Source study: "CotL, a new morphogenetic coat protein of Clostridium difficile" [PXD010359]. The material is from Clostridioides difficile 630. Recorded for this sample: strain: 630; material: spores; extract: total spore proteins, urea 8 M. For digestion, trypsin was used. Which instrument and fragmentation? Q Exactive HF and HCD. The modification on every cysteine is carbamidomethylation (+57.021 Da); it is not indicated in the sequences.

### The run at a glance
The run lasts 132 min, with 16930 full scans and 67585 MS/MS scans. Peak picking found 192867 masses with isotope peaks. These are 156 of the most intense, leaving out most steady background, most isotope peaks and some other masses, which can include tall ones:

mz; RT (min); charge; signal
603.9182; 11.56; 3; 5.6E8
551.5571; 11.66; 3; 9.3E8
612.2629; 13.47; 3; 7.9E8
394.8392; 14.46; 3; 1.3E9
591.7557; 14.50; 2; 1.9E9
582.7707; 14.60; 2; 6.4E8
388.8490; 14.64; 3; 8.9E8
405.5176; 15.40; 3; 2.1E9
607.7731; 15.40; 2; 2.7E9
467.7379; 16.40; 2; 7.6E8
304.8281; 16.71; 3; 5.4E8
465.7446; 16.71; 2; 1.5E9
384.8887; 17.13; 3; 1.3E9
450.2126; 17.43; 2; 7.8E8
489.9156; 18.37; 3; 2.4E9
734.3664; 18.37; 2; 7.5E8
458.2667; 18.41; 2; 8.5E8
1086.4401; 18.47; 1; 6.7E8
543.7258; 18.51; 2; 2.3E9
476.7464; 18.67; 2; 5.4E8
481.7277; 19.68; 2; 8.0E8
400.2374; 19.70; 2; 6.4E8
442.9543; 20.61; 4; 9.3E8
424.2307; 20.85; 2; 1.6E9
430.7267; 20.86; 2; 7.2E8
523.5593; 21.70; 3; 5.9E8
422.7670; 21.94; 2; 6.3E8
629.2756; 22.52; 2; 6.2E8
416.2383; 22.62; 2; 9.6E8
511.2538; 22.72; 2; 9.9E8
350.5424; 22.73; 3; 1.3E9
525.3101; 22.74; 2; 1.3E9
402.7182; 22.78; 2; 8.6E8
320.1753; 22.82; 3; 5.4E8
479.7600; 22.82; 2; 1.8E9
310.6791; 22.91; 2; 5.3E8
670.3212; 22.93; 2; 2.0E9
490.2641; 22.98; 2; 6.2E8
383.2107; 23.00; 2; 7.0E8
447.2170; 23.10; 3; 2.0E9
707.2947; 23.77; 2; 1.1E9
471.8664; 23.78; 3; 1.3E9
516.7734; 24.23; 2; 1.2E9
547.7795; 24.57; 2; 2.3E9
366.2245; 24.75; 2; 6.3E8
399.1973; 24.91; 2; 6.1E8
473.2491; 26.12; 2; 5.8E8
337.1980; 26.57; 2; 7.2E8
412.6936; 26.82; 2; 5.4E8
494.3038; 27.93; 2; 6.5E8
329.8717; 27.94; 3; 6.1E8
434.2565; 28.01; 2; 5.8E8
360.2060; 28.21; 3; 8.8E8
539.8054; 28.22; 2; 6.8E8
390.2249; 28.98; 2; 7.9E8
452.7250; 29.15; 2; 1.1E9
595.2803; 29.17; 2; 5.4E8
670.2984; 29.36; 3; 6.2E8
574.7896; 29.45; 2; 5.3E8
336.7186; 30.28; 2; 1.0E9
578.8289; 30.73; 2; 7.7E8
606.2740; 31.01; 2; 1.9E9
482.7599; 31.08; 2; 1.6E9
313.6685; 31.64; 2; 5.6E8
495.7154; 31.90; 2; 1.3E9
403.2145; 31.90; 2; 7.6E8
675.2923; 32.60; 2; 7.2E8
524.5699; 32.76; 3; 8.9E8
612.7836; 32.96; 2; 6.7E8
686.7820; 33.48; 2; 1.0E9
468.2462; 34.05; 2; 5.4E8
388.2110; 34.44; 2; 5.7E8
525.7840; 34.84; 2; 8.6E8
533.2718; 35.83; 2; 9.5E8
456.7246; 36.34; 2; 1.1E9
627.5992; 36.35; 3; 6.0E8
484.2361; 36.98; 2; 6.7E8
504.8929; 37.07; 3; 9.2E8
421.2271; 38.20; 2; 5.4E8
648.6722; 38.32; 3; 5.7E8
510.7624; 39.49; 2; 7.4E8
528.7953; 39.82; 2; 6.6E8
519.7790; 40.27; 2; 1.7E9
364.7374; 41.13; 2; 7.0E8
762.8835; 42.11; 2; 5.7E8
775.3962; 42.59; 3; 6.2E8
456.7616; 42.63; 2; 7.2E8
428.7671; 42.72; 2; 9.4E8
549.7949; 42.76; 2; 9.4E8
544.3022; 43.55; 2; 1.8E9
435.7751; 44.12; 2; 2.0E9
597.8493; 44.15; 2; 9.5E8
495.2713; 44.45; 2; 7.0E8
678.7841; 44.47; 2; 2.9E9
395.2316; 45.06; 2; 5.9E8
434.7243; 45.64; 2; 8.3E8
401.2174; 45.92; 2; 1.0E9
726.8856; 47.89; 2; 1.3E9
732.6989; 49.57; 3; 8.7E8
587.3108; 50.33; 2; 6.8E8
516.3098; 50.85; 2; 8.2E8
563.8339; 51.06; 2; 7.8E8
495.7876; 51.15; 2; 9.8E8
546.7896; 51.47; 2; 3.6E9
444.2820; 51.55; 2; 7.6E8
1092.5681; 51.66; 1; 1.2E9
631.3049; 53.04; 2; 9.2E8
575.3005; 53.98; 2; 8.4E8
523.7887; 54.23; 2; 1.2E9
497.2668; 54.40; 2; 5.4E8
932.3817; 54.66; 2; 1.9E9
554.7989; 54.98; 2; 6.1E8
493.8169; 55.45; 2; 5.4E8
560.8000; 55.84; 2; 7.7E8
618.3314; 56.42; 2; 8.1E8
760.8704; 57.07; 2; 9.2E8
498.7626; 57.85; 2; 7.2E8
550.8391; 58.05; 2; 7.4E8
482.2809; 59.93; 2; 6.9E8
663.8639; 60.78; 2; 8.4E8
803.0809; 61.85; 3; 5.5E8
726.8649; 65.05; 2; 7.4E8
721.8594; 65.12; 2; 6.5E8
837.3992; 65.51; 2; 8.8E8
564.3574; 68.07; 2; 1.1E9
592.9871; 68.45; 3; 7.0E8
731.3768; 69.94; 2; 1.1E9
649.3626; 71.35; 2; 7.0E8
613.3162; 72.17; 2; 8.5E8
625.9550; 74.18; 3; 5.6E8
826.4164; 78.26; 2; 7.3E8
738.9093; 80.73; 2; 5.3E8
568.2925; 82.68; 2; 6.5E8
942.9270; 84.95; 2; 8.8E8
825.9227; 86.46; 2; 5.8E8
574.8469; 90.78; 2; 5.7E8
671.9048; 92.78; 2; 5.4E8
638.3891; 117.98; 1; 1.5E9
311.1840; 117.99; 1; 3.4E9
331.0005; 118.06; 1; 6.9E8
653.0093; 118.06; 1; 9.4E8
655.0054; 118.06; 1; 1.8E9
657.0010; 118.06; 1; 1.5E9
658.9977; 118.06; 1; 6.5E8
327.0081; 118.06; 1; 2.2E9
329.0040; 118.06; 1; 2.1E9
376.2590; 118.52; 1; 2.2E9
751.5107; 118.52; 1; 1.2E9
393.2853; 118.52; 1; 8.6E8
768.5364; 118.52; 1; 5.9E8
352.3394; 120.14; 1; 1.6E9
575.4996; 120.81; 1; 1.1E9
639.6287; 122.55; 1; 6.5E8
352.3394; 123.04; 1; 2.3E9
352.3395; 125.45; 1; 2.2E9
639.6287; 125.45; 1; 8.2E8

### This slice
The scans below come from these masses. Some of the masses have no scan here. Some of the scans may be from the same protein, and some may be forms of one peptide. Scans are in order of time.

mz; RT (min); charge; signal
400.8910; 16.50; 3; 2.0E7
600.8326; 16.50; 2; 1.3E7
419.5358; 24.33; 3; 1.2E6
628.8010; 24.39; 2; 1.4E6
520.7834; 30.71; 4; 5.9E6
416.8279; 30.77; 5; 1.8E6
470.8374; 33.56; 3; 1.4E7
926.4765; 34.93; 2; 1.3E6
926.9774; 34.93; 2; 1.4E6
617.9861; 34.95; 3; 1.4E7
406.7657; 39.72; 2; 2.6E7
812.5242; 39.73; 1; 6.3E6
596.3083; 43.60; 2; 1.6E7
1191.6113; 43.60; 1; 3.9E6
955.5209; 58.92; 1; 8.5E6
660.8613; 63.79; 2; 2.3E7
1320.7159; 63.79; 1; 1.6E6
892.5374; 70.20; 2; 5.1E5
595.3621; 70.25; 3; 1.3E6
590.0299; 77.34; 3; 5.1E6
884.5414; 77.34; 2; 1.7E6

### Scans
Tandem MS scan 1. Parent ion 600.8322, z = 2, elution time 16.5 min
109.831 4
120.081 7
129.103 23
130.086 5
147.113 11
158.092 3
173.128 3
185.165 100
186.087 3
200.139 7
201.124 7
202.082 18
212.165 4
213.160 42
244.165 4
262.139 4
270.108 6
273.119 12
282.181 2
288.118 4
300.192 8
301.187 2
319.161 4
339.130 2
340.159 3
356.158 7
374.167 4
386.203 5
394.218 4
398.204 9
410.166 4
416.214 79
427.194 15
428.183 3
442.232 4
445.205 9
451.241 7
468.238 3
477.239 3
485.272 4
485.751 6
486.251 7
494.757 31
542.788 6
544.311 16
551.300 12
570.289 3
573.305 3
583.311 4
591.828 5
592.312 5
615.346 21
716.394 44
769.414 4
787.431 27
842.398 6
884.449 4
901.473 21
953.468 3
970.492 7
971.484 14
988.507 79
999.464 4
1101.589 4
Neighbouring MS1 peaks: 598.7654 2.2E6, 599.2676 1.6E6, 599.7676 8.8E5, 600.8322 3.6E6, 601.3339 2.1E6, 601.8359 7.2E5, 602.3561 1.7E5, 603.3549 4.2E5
Shortlist: {"VLSNATAKPGDK": 0.99}
From: Selenide, water dikinase (selD, Q182I1)
Annotation:
| m/z | ion |
|---|---|
| 129.103 | y1-H2O |
| 130.086 | y1-NH3 |
| 147.113 | y1 |
| 158.092 | int. NA-CO |
| 173.128 | int. LS-CO |
| 185.165 | a2 |
| 186.087 | int. NA |
| 200.139 | int. AK |
| 201.124 | int. LS |
| 202.082 | int. SN |
| 213.160 | b2 |
| 262.139 | y2 |
| 270.108 | int. PGD |
| 273.119 | int. SNA |
| 282.181 | b3-H2O |
| 300.192 | b3 |
| 301.187 | int. TAK |
| 319.161 | y3 |
| 374.167 | int. SNAT |
| 386.203 | int. LSNA |
| 394.218 | y8++ |
| 398.204 | y4-H2O |
| 416.214 | y4 |
| 442.232 | y9-H2O++ |
| 451.241 | y9++ |
| 485.272 | b5 |
| 485.751 | y10-H2O++ |
| 486.251 | y10-H2O++ iso1 |
| 494.757 | y10++ |
| 542.788 | y11-NH3++ |
| 544.311 | y5 |
| 551.300 | y11++ |
| 591.828 | parent-H2O++ |
| 615.346 | y6 |
| 716.394 | y7 |
| 769.414 | y8-H2O |
| 787.431 | y8 |
| 884.449 | y9-NH3 |
| 901.473 | y9 |
| 970.492 | y10-H2O |
| 971.484 | y10-NH3 |
| 988.507 | y10 |
| 1101.589 | y11 |

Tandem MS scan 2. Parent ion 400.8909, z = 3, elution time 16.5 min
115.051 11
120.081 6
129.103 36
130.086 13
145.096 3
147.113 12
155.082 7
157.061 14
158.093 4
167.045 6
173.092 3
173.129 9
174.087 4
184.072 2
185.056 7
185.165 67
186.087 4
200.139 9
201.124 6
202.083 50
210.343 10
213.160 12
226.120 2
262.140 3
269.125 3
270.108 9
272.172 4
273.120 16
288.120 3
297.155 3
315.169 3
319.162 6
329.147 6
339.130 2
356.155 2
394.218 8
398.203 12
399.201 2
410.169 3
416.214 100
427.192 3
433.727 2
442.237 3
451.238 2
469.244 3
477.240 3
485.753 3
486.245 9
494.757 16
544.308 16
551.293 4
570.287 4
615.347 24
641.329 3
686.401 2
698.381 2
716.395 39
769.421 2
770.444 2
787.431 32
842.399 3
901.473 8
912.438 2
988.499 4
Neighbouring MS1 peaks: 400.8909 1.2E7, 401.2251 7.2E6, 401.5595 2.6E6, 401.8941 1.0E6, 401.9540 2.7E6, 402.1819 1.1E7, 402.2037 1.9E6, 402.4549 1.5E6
Same neutral mass as scan 1, in a different charge state and at about the same time. The peaks in common include that scan's y7, y8, y8++, y9, y9++, y10, y10++ and y11++.
Shortlist: {"VLSNATAKPGDK": 0.99}
From: Selenide, water dikinase (selD, Q182I1)
Annotation:
| m/z | ion |
|---|---|
| 129.103 | y1-H2O |
| 130.086 | y1-NH3 |
| 145.096 | int. AT-CO |
| 147.113 | y1 |
| 155.082 | int. PG |
| 158.093 | int. NA-CO |
| 173.092 | int. AT |
| 173.129 | int. LS-CO |
| 174.087 | int. SN-CO |
| 184.072 | int. SN-H2O |
| 185.165 | a2 |
| 186.087 | int. NA |
| 200.139 | int. AK |
| 201.124 | int. LS |
| 202.083 | int. SN |
| 213.160 | b2 |
| 262.140 | y2 |
| 270.108 | int. PGD |
| 273.120 | int. SNA |
| 297.155 | int. LSN-H2O |
| 315.169 | int. LSN |
| 319.162 | y3 |
| 394.218 | y8++ |
| 398.203 | y4-H2O |
| 416.214 | y4 |
| 442.237 | y9-H2O++ |
| 451.238 | y9++ |
| 485.753 | y10-H2O++ |
| 486.245 | y10-NH3++ |
| 494.757 | y10++ |
| 544.308 | y5 |
| 551.293 | y11++ |
| 615.347 | y6 |
| 698.381 | y7-H2O |
| 716.395 | y7 |
| 769.421 | y8-H2O |
| 787.431 | y8 |
| 901.473 | y9 |
| 988.499 | y10 |

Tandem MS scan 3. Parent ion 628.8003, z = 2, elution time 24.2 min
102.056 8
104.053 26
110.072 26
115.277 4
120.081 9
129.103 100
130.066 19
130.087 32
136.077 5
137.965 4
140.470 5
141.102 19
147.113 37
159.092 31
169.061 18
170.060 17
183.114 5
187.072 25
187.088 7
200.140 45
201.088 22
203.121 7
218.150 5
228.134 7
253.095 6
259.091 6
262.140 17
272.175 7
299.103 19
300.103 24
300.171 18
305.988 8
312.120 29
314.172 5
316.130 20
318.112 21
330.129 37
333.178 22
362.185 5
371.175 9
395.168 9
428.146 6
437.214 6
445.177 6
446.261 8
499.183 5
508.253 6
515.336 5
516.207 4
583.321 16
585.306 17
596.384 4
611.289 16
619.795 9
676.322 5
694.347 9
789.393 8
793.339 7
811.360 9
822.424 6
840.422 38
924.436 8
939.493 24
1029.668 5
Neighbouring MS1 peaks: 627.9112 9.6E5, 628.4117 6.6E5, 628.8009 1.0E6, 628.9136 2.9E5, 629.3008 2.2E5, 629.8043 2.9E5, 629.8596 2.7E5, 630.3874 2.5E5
Shortlist: {"EGMVEQHIADK": 0.99}
From: Selenide, water dikinase (selD, Q182I1)
Annotation:
| m/z | ion |
|---|---|
| 102.056 | a1 |
| 104.053 | imm M |
| 110.072 | imm H |
| 129.103 | y1-H2O |
| 130.087 | y1-NH3 |
| 147.113 | y1 |
| 169.061 | b2-H2O |
| 187.072 | b2 |
| 262.140 | y2 |
| 300.103 | b3-H2O |
| 318.112 | b3 |
| 333.178 | y3 |
| 395.168 | int. EQH |
| 437.214 | int. HIAD |
| 446.261 | y4 |
| 508.253 | int. EQHI |
| 583.321 | y5 |
| 619.795 | parent-H2O++ |
| 694.347 | y6-NH3 |
| 840.422 | y7 |
| 939.493 | y8 |

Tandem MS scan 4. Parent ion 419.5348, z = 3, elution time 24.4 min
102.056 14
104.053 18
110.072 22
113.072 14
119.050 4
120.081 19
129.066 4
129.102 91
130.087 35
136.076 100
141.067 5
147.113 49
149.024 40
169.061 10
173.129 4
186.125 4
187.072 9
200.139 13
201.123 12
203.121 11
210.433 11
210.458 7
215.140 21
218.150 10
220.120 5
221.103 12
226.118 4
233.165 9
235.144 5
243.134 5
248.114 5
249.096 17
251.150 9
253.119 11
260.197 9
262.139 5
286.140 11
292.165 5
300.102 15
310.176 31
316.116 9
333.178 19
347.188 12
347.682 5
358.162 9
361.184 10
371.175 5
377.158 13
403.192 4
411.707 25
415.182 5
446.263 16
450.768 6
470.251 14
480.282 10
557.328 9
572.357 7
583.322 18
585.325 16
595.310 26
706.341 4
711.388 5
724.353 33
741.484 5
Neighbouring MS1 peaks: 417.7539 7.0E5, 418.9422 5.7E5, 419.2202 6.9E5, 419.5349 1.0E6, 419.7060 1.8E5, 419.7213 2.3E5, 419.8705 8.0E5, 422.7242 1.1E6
The same neutral mass as scan 3, in a different charge state and at about the same time. Recurring here: that scan's b2, y1, y2, y3, y4 and y5.
Shortlist: {"EGMVEQHIADK": 0.99}
From: Selenide, water dikinase (selD, Q182I1)
Annotation:
| m/z | ion |
|---|---|
| 102.056 | a1 |
| 104.053 | imm M |
| 110.072 | imm H |
| 129.102 | y1-H2O |
| 130.087 | y1-NH3 |
| 147.113 | y1 |
| 169.061 | b2-H2O |
| 187.072 | b2 |
| 262.139 | y2 |
| 292.165 | y5++ |
| 300.102 | b3-H2O |
| 333.178 | y3 |
| 347.188 | y6-H2O++ |
| 347.682 | y6-NH3++ |
| 411.707 | y7-H2O++ |
| 446.263 | y4 |
| 470.251 | y8++ |
| 583.322 | y5 |
| 711.388 | y6 |

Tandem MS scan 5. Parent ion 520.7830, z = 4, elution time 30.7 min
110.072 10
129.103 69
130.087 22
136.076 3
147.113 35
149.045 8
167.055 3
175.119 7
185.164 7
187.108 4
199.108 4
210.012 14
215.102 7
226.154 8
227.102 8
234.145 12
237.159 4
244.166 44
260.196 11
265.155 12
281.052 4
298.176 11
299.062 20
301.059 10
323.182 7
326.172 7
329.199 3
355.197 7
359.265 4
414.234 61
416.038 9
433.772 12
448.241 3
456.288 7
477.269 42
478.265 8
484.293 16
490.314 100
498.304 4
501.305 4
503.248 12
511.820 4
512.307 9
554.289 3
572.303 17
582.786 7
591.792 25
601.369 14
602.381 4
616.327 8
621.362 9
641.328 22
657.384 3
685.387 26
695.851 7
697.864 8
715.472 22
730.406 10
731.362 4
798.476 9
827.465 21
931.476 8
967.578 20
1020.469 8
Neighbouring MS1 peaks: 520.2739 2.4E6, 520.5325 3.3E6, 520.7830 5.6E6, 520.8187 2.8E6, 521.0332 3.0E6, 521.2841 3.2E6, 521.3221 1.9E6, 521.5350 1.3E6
Shortlist: {"VKESGALLVGGHTVDDKEPK isolated at M+1": 0.99}
From: Selenide, water dikinase (selD, Q182I1)
Annotation:
| m/z | ion |
|---|---|
| 110.072 | imm H |
| 129.103 | y1-H2O |
| 130.087 | y1-NH3 |
| 147.113 | y1 |
| 187.108 | y3++ |
| 226.154 | y2-H2O |
| 244.166 | y2 |
| 355.197 | y3-H2O |
| 501.305 | y4 |
| 554.289 | b6-H2O |
| 572.303 | b6 |
| 582.786 | y11-H2O++ |
| 591.792 | y11++ |
| 616.327 | y5 |
| 641.328 | y12++ |
| 685.387 | b7 |
| 697.864 | y13++ |
| 731.362 | y6 |
| 798.476 | b8 |
| 931.476 | y8 |

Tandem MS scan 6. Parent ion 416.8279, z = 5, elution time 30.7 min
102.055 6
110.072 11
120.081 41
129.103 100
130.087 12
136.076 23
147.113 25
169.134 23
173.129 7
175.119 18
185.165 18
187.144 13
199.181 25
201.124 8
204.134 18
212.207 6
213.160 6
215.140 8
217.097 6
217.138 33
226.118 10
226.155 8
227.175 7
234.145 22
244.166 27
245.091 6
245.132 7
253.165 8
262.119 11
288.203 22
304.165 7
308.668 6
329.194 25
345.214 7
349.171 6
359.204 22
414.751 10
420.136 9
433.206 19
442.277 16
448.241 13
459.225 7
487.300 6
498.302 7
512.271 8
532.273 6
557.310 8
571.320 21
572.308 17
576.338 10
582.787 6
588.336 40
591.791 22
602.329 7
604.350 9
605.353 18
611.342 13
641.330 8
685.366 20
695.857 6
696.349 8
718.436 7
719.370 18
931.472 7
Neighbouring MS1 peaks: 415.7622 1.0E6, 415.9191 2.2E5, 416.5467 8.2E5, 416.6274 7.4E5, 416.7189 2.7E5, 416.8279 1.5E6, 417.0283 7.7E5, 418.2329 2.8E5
Shortlist: {"VKESGALLVGGHTVDDKEPK isolated at M+1": 0.90}
From: Selenide, water dikinase (selD, Q182I1)
Annotation:
| m/z | ion |
|---|---|
| 102.055 | imm E |
| 110.072 | imm H |
| 129.103 | y1-H2O |
| 130.087 | y1-NH3 |
| 147.113 | y1 |
| 226.155 | y2-H2O |
| 244.166 | y2 |
| 308.668 | y5++ |
| 572.308 | b6 |
| 582.787 | y11-H2O++ |
| 591.791 | y11++ |
| 641.330 | y12++ |
| 931.472 | y8 |

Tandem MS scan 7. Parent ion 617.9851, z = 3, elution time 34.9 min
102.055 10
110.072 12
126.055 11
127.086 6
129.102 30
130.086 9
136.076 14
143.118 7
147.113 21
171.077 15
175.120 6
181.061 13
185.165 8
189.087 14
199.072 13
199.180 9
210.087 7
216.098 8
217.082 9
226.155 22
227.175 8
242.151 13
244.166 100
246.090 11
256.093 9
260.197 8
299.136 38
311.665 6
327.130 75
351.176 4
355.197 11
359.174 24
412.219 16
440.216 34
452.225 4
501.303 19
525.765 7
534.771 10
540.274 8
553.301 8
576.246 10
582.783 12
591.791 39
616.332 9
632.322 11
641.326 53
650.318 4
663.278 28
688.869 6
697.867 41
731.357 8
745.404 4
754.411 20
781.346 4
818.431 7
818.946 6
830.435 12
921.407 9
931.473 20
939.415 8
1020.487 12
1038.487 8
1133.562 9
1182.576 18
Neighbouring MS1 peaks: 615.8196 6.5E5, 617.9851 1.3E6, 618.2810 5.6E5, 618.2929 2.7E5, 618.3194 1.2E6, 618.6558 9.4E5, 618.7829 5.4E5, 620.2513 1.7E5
Shortlist: {"ESGALLVGGHTVDDKEPK": 0.99}
From: Selenide, water dikinase (selD, Q182I1)
Annotation:
| m/z | ion |
|---|---|
| 102.055 | a1 |
| 110.072 | imm H |
| 129.102 | y1-H2O |
| 130.086 | y1-NH3 |
| 147.113 | y1 |
| 189.087 | a2 |
| 199.072 | b2-H2O |
| 199.180 | int. LL-CO |
| 216.098 | int. SGA |
| 217.082 | b2 |
| 226.155 | y2-H2O |
| 227.175 | int. LL |
| 242.151 | y4-H2O++ |
| 244.166 | y2 |
| 256.093 | b3-H2O |
| 327.130 | b4-H2O |
| 351.176 | int. VGGH |
| 355.197 | y3-H2O |
| 440.216 | b5-H2O |
| 501.303 | y4 |
| 525.765 | y9-H2O++ |
| 534.771 | y9++ |
| 553.301 | b6-H2O |
| 582.783 | y11-H2O++ |
| 591.791 | y11++ |
| 616.332 | y5 |
| 632.322 | y12-H2O++ |
| 641.326 | y12++ |
| 688.869 | y13-H2O++ |
| 697.867 | y13++ |
| 731.357 | y6 |
| 745.404 | y14-H2O++ |
| 754.411 | y14++ |
| 830.435 | y7 |
| 931.473 | y8 |
| 1182.576 | y11 |

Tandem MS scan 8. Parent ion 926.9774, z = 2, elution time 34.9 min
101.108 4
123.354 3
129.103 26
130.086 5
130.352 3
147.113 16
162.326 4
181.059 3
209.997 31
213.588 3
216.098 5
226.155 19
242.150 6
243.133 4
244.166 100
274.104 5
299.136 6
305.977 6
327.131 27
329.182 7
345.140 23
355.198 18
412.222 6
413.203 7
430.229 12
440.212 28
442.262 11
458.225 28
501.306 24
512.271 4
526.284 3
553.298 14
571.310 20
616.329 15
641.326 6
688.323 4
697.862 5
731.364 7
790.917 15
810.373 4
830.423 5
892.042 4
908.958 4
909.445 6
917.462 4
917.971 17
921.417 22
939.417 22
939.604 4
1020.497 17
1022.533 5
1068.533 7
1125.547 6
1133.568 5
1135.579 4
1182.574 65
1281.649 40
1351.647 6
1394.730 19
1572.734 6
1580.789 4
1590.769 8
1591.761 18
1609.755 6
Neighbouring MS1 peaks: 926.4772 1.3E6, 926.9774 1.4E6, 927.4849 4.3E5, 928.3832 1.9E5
Shortlist: {"ESGALLVGGHTVDDKEPK isolated at M+1": 0.99}
From: Selenide, water dikinase (selD, Q182I1)
Annotation:
| m/z | ion |
|---|---|
| 101.108 | imm K |
| 129.103 | y1-H2O |
| 130.086 | y1-NH3 |
| 147.113 | y1 |
| 216.098 | int. SGA |
| 226.155 | y2-H2O |
| 242.150 | int. GAL |
| 244.166 | y2 |
| 274.104 | b3 |
| 327.131 | b4-H2O |
| 329.182 | int. SGAL |
| 345.140 | b4 |
| 355.198 | y3-H2O |
| 430.229 | a5 |
| 440.212 | b5-H2O |
| 458.225 | b5 |
| 501.306 | y4 |
| 553.298 | b6-H2O |
| 571.310 | b6 |
| 616.329 | y5 |
| 641.326 | y12++ |
| 697.862 | y13++ |
| 731.364 | y6 |
| 830.423 | y7 |
| 917.462 | parent-H2O++ |
| 917.971 | parent-NH3++ |
| 1022.533 | b11 |
| 1068.533 | y9 |
| 1125.547 | y10 |
| 1182.574 | y11 |
| 1281.649 | y12 |
| 1351.647 | b14 |
| 1394.730 | y13 |
| 1590.769 | b16-H2O |
| 1591.761 | b16-NH3 |

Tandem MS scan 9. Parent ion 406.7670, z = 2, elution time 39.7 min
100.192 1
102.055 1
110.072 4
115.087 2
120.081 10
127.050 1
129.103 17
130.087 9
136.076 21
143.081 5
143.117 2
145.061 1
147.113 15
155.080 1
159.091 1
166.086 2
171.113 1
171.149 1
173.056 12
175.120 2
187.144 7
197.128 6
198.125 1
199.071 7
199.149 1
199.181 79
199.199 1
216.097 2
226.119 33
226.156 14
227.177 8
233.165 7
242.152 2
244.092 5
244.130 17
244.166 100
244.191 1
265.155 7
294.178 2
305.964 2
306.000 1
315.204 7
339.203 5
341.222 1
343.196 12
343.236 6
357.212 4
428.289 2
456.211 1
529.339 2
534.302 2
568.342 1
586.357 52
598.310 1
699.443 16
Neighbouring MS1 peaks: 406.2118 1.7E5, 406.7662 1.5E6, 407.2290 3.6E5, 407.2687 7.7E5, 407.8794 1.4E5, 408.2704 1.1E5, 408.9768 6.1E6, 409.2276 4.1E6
Shortlist: {"IIGSVVPK": 0.99}
From: Selenide, water dikinase (selD, Q182I1)
Annotation:
| m/z | ion |
|---|---|
| 127.050 | int. GS-H2O |
| 129.103 | y1-H2O |
| 130.087 | y1-NH3 |
| 143.117 | int. IG-CO |
| 145.061 | int. GS |
| 147.113 | y1 |
| 171.113 | int. IG |
| 197.128 | int. VP |
| 199.181 | a2 |
| 226.119 | int. GSV-H2O |
| 226.156 | y2-H2O |
| 227.177 | b2 |
| 244.130 | int. GSV |
| 244.166 | y2 |
| 341.222 | y7-H2O++ |
| 343.236 | y3 |
| 357.212 | int. IGSV |
| 529.339 | y5 |
| 568.342 | y6-H2O |
| 586.357 | y6 |
| 699.443 | y7 |

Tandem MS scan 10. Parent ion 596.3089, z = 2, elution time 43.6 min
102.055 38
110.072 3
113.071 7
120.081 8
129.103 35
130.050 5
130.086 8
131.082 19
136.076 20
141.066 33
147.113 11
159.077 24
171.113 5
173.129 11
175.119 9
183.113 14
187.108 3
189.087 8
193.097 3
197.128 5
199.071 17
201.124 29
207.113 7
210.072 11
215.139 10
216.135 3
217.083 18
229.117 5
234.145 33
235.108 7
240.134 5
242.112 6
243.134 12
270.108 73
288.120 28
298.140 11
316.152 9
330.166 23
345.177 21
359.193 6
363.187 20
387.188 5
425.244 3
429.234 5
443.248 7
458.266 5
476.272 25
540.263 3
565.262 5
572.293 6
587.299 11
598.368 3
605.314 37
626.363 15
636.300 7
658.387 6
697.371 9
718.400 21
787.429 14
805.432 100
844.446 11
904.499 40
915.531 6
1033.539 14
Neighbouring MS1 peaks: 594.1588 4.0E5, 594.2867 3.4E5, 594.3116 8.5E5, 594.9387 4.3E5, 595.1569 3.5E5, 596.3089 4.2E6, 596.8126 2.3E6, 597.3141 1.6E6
Shortlist: {"ASEVSIEIESK": 0.99}
From: Selenide, water dikinase (selD, Q182I1)
Annotation:
| m/z | ion |
|---|---|
| 102.055 | imm E |
| 129.103 | y1-H2O |
| 130.086 | y1-NH3 |
| 131.082 | a2 |
| 141.066 | b2-H2O |
| 147.113 | y1 |
| 159.077 | b2 |
| 173.129 | int. SI-CO |
| 183.113 | int. SI-H2O |
| 187.108 | int. VS |
| 189.087 | int. SE-CO |
| 199.071 | int. SE-H2O |
| 201.124 | int. SI |
| 215.139 | int. IE-CO |
| 216.135 | y2-H2O |
| 217.083 | int. SE |
| 229.117 | int. EV |
| 234.145 | y2 |
| 243.134 | int. IE |
| 270.108 | b3-H2O |
| 288.120 | b3 |
| 298.140 | int. SEV-H2O |
| 316.152 | int. SEV |
| 330.166 | int. SIE |
| 345.177 | y3-H2O |
| 359.193 | a4 |
| 363.187 | y3 |
| 387.188 | b4 |
| 429.234 | int. EVSI |
| 443.248 | int. SIEI |
| 458.266 | y4-H2O |
| 476.272 | y4 |
| 587.299 | b6 |
| 605.314 | y5 |
| 718.400 | y6 |
| 805.432 | y7 |
| 904.499 | y8 |
| 1033.539 | y9 |

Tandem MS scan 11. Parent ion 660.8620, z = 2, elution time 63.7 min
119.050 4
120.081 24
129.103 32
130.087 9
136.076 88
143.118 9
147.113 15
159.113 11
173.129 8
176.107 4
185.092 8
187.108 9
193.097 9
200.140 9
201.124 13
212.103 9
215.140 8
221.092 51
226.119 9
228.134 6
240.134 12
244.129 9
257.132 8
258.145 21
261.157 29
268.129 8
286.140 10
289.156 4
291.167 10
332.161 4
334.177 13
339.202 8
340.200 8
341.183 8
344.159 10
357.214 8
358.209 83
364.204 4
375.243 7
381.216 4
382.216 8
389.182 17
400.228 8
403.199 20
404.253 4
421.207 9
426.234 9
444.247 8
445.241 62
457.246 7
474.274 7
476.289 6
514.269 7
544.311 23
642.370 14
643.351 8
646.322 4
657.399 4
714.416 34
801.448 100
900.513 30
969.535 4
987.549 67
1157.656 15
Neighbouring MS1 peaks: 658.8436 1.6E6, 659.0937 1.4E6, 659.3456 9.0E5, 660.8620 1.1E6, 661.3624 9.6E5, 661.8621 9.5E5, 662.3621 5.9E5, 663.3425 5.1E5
Shortlist: {"YGLSVSGIVSPNK": 0.99}
From: Selenide, water dikinase (selD, Q182I1)
Annotation:
| m/z | ion |
|---|---|
| 129.103 | y1-H2O |
| 130.087 | y1-NH3 |
| 136.076 | imm Y |
| 147.113 | y1 |
| 159.113 | int. SV-CO |
| 173.129 | int. LS-CO |
| 185.092 | int. SP |
| 187.108 | int. SV |
| 193.097 | a2 |
| 201.124 | int. LS |
| 212.103 | int. PN |
| 221.092 | b2 |
| 240.134 | int. GLS-H2O |
| 244.129 | y2-NH3 |
| 258.145 | int. GLS |
| 261.157 | y2 |
| 334.177 | b3 |
| 340.200 | y3-H2O |
| 341.183 | y3-NH3 |
| 357.214 | int. GLSV |
| 358.209 | y3 |
| 403.199 | b4-H2O |
| 421.207 | b4 |
| 445.241 | y4 |
| 544.311 | y5 |
| 646.322 | b7-H2O |
| 657.399 | y6 |
| 714.416 | y7 |
| 801.448 | y8 |
| 900.513 | y9 |
| 969.535 | y10-H2O |
| 987.549 | y10 |
| 1157.656 | y12 |

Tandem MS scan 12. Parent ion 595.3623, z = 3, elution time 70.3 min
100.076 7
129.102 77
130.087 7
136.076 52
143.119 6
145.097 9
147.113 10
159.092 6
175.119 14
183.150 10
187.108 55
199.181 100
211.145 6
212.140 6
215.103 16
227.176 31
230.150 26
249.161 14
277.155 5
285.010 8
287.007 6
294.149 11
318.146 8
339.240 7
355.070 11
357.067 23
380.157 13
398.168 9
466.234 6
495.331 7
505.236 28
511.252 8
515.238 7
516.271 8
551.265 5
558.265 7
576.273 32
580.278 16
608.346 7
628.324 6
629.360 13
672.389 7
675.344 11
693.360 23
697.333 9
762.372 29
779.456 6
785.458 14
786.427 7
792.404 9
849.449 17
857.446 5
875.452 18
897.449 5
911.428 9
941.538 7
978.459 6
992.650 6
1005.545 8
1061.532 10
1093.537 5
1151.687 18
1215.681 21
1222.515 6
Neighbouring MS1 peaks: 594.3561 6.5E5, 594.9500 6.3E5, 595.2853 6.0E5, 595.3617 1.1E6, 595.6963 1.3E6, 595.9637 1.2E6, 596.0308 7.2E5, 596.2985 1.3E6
Shortlist: {"LIITKPIGVGVLNTAM(ox)K": 0.99}
From: Selenide, water dikinase (selD, Q182I1)
Annotation:
| m/z | ion |
|---|---|
| 129.102 | y1-H2O |
| 130.087 | y1-NH3 |
| 147.113 | y1 |
| 199.181 | a2 |
| 227.176 | b2 |
| 230.150 | y2-CH4SO |
| 294.149 | y2 |
| 339.240 | int. KPI |
| 466.234 | y4 |
| 580.278 | y5 |
| 608.346 | y12++ |
| 629.360 | y6-CH4SO |
| 672.389 | y13++ |
| 675.344 | y6-H2O |
| 693.360 | y6 |
| 779.456 | y15++ |
| 785.458 | y8-CH4SO |
| 849.449 | y8 |
| 941.538 | y10-CH4SO |
| 992.650 | b10 |
| 1005.545 | y10 |
| 1151.687 | y12-CH4SO |
| 1215.681 | y12 |

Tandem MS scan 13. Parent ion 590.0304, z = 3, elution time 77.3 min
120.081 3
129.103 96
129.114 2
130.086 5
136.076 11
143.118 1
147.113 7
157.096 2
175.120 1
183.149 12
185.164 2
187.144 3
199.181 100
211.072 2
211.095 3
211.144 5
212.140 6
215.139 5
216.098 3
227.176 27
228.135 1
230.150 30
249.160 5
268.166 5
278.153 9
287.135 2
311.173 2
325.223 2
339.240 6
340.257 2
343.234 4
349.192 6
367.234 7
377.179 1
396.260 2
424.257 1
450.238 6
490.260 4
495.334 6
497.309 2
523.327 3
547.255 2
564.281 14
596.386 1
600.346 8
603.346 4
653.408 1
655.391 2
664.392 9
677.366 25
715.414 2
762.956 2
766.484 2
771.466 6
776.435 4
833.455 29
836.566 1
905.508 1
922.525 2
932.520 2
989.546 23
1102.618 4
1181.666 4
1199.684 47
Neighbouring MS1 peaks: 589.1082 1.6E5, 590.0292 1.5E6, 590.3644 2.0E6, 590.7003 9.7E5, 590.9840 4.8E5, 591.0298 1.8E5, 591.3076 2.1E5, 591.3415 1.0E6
Compared with scan 12, the neutral mass is about 16.00 Da lighter. Shared peaks include that scan's b2 and y1. Moved by the same mass: that scan's y2 to 278.153, y4 to 450.238, y5 to 564.281, y6 to 677.366, y8 to 833.455.
Shortlist: {"LIITKPIGVGVLNTAMK": 0.99}
From: Selenide, water dikinase (selD, Q182I1)
Annotation:
| m/z | ion |
|---|---|
| 129.103 | y1-H2O |
| 130.086 | y1-NH3 |
| 147.113 | y1 |
| 157.096 | int. GV |
| 183.149 | int. PI-CO |
| 187.144 | int. IT-CO |
| 199.181 | a2 |
| 211.144 | int. PI |
| 212.140 | int. TK-H2O |
| 215.139 | int. IT |
| 216.098 | int. NT |
| 227.176 | b2 |
| 228.135 | int. LN |
| 230.150 | int. TK |
| 268.166 | int. PIG |
| 278.153 | y2 |
| 287.135 | int. NTA |
| 325.223 | int. ITK-H2O |
| 339.240 | int. KPI |
| 340.257 | b3 |
| 343.234 | int. ITK |
| 349.192 | y3 |
| 367.234 | int. PIGV |
| 396.260 | int. KPIG |
| 424.257 | int. PIGVG |
| 450.238 | y4 |
| 523.327 | int. PIGVGV |
| 547.255 | y5-NH3 |
| 564.281 | y5 |
| 600.346 | y12++ |
| 655.391 | y13-H2O++ |
| 664.392 | y13++ |
| 677.366 | y6 |
| 771.466 | y15++ |
| 776.435 | y7 |
| 833.455 | y8 |
| 836.566 | b8 |
| 932.520 | y9 |
| 989.546 | y10 |
| 1181.666 | y12-H2O |
| 1199.684 | y12 |

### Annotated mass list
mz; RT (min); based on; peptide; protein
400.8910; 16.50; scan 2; VLSNATAKPGDK; selD
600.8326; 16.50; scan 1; VLSNATAKPGDK; selD
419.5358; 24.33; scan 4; EGMVEQHIADK; selD
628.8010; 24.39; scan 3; EGMVEQHIADK; selD
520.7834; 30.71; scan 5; VKESGALLVGGHTVDDKEPK isolated at M+1; selD
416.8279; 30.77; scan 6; VKESGALLVGGHTVDDKEPK isolated at M+1; selD
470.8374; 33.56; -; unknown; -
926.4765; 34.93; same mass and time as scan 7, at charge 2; ESGALLVGGHTVDDKEPK; selD
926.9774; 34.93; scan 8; ESGALLVGGHTVDDKEPK isolated at M+1; selD
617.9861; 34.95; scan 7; ESGALLVGGHTVDDKEPK; selD
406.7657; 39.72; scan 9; IIGSVVPK; selD
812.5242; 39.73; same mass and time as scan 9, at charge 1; IIGSVVPK; selD
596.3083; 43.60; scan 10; ASEVSIEIESK; selD
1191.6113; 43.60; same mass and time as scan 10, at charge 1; ASEVSIEIESK; selD
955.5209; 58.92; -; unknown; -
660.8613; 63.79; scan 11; YGLSVSGIVSPNK; selD
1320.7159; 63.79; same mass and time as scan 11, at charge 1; YGLSVSGIVSPNK; selD
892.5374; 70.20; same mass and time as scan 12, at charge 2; LIITKPIGVGVLNTAM(ox)K; selD
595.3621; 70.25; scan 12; LIITKPIGVGVLNTAM(ox)K; selD
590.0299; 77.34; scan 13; LIITKPIGVGVLNTAMK; selD
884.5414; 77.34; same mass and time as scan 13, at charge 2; LIITKPIGVGVLNTAMK; selD

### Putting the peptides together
- Scans 1, 2, 3, 4, 5, 6, 7, 8, 9, 10, 11, 12 and 13: 8 peptides of Selenide, water dikinase (selD, Q182I1). These scans cover residues 128-200, 242-252 and 333-340 of its 348 residues.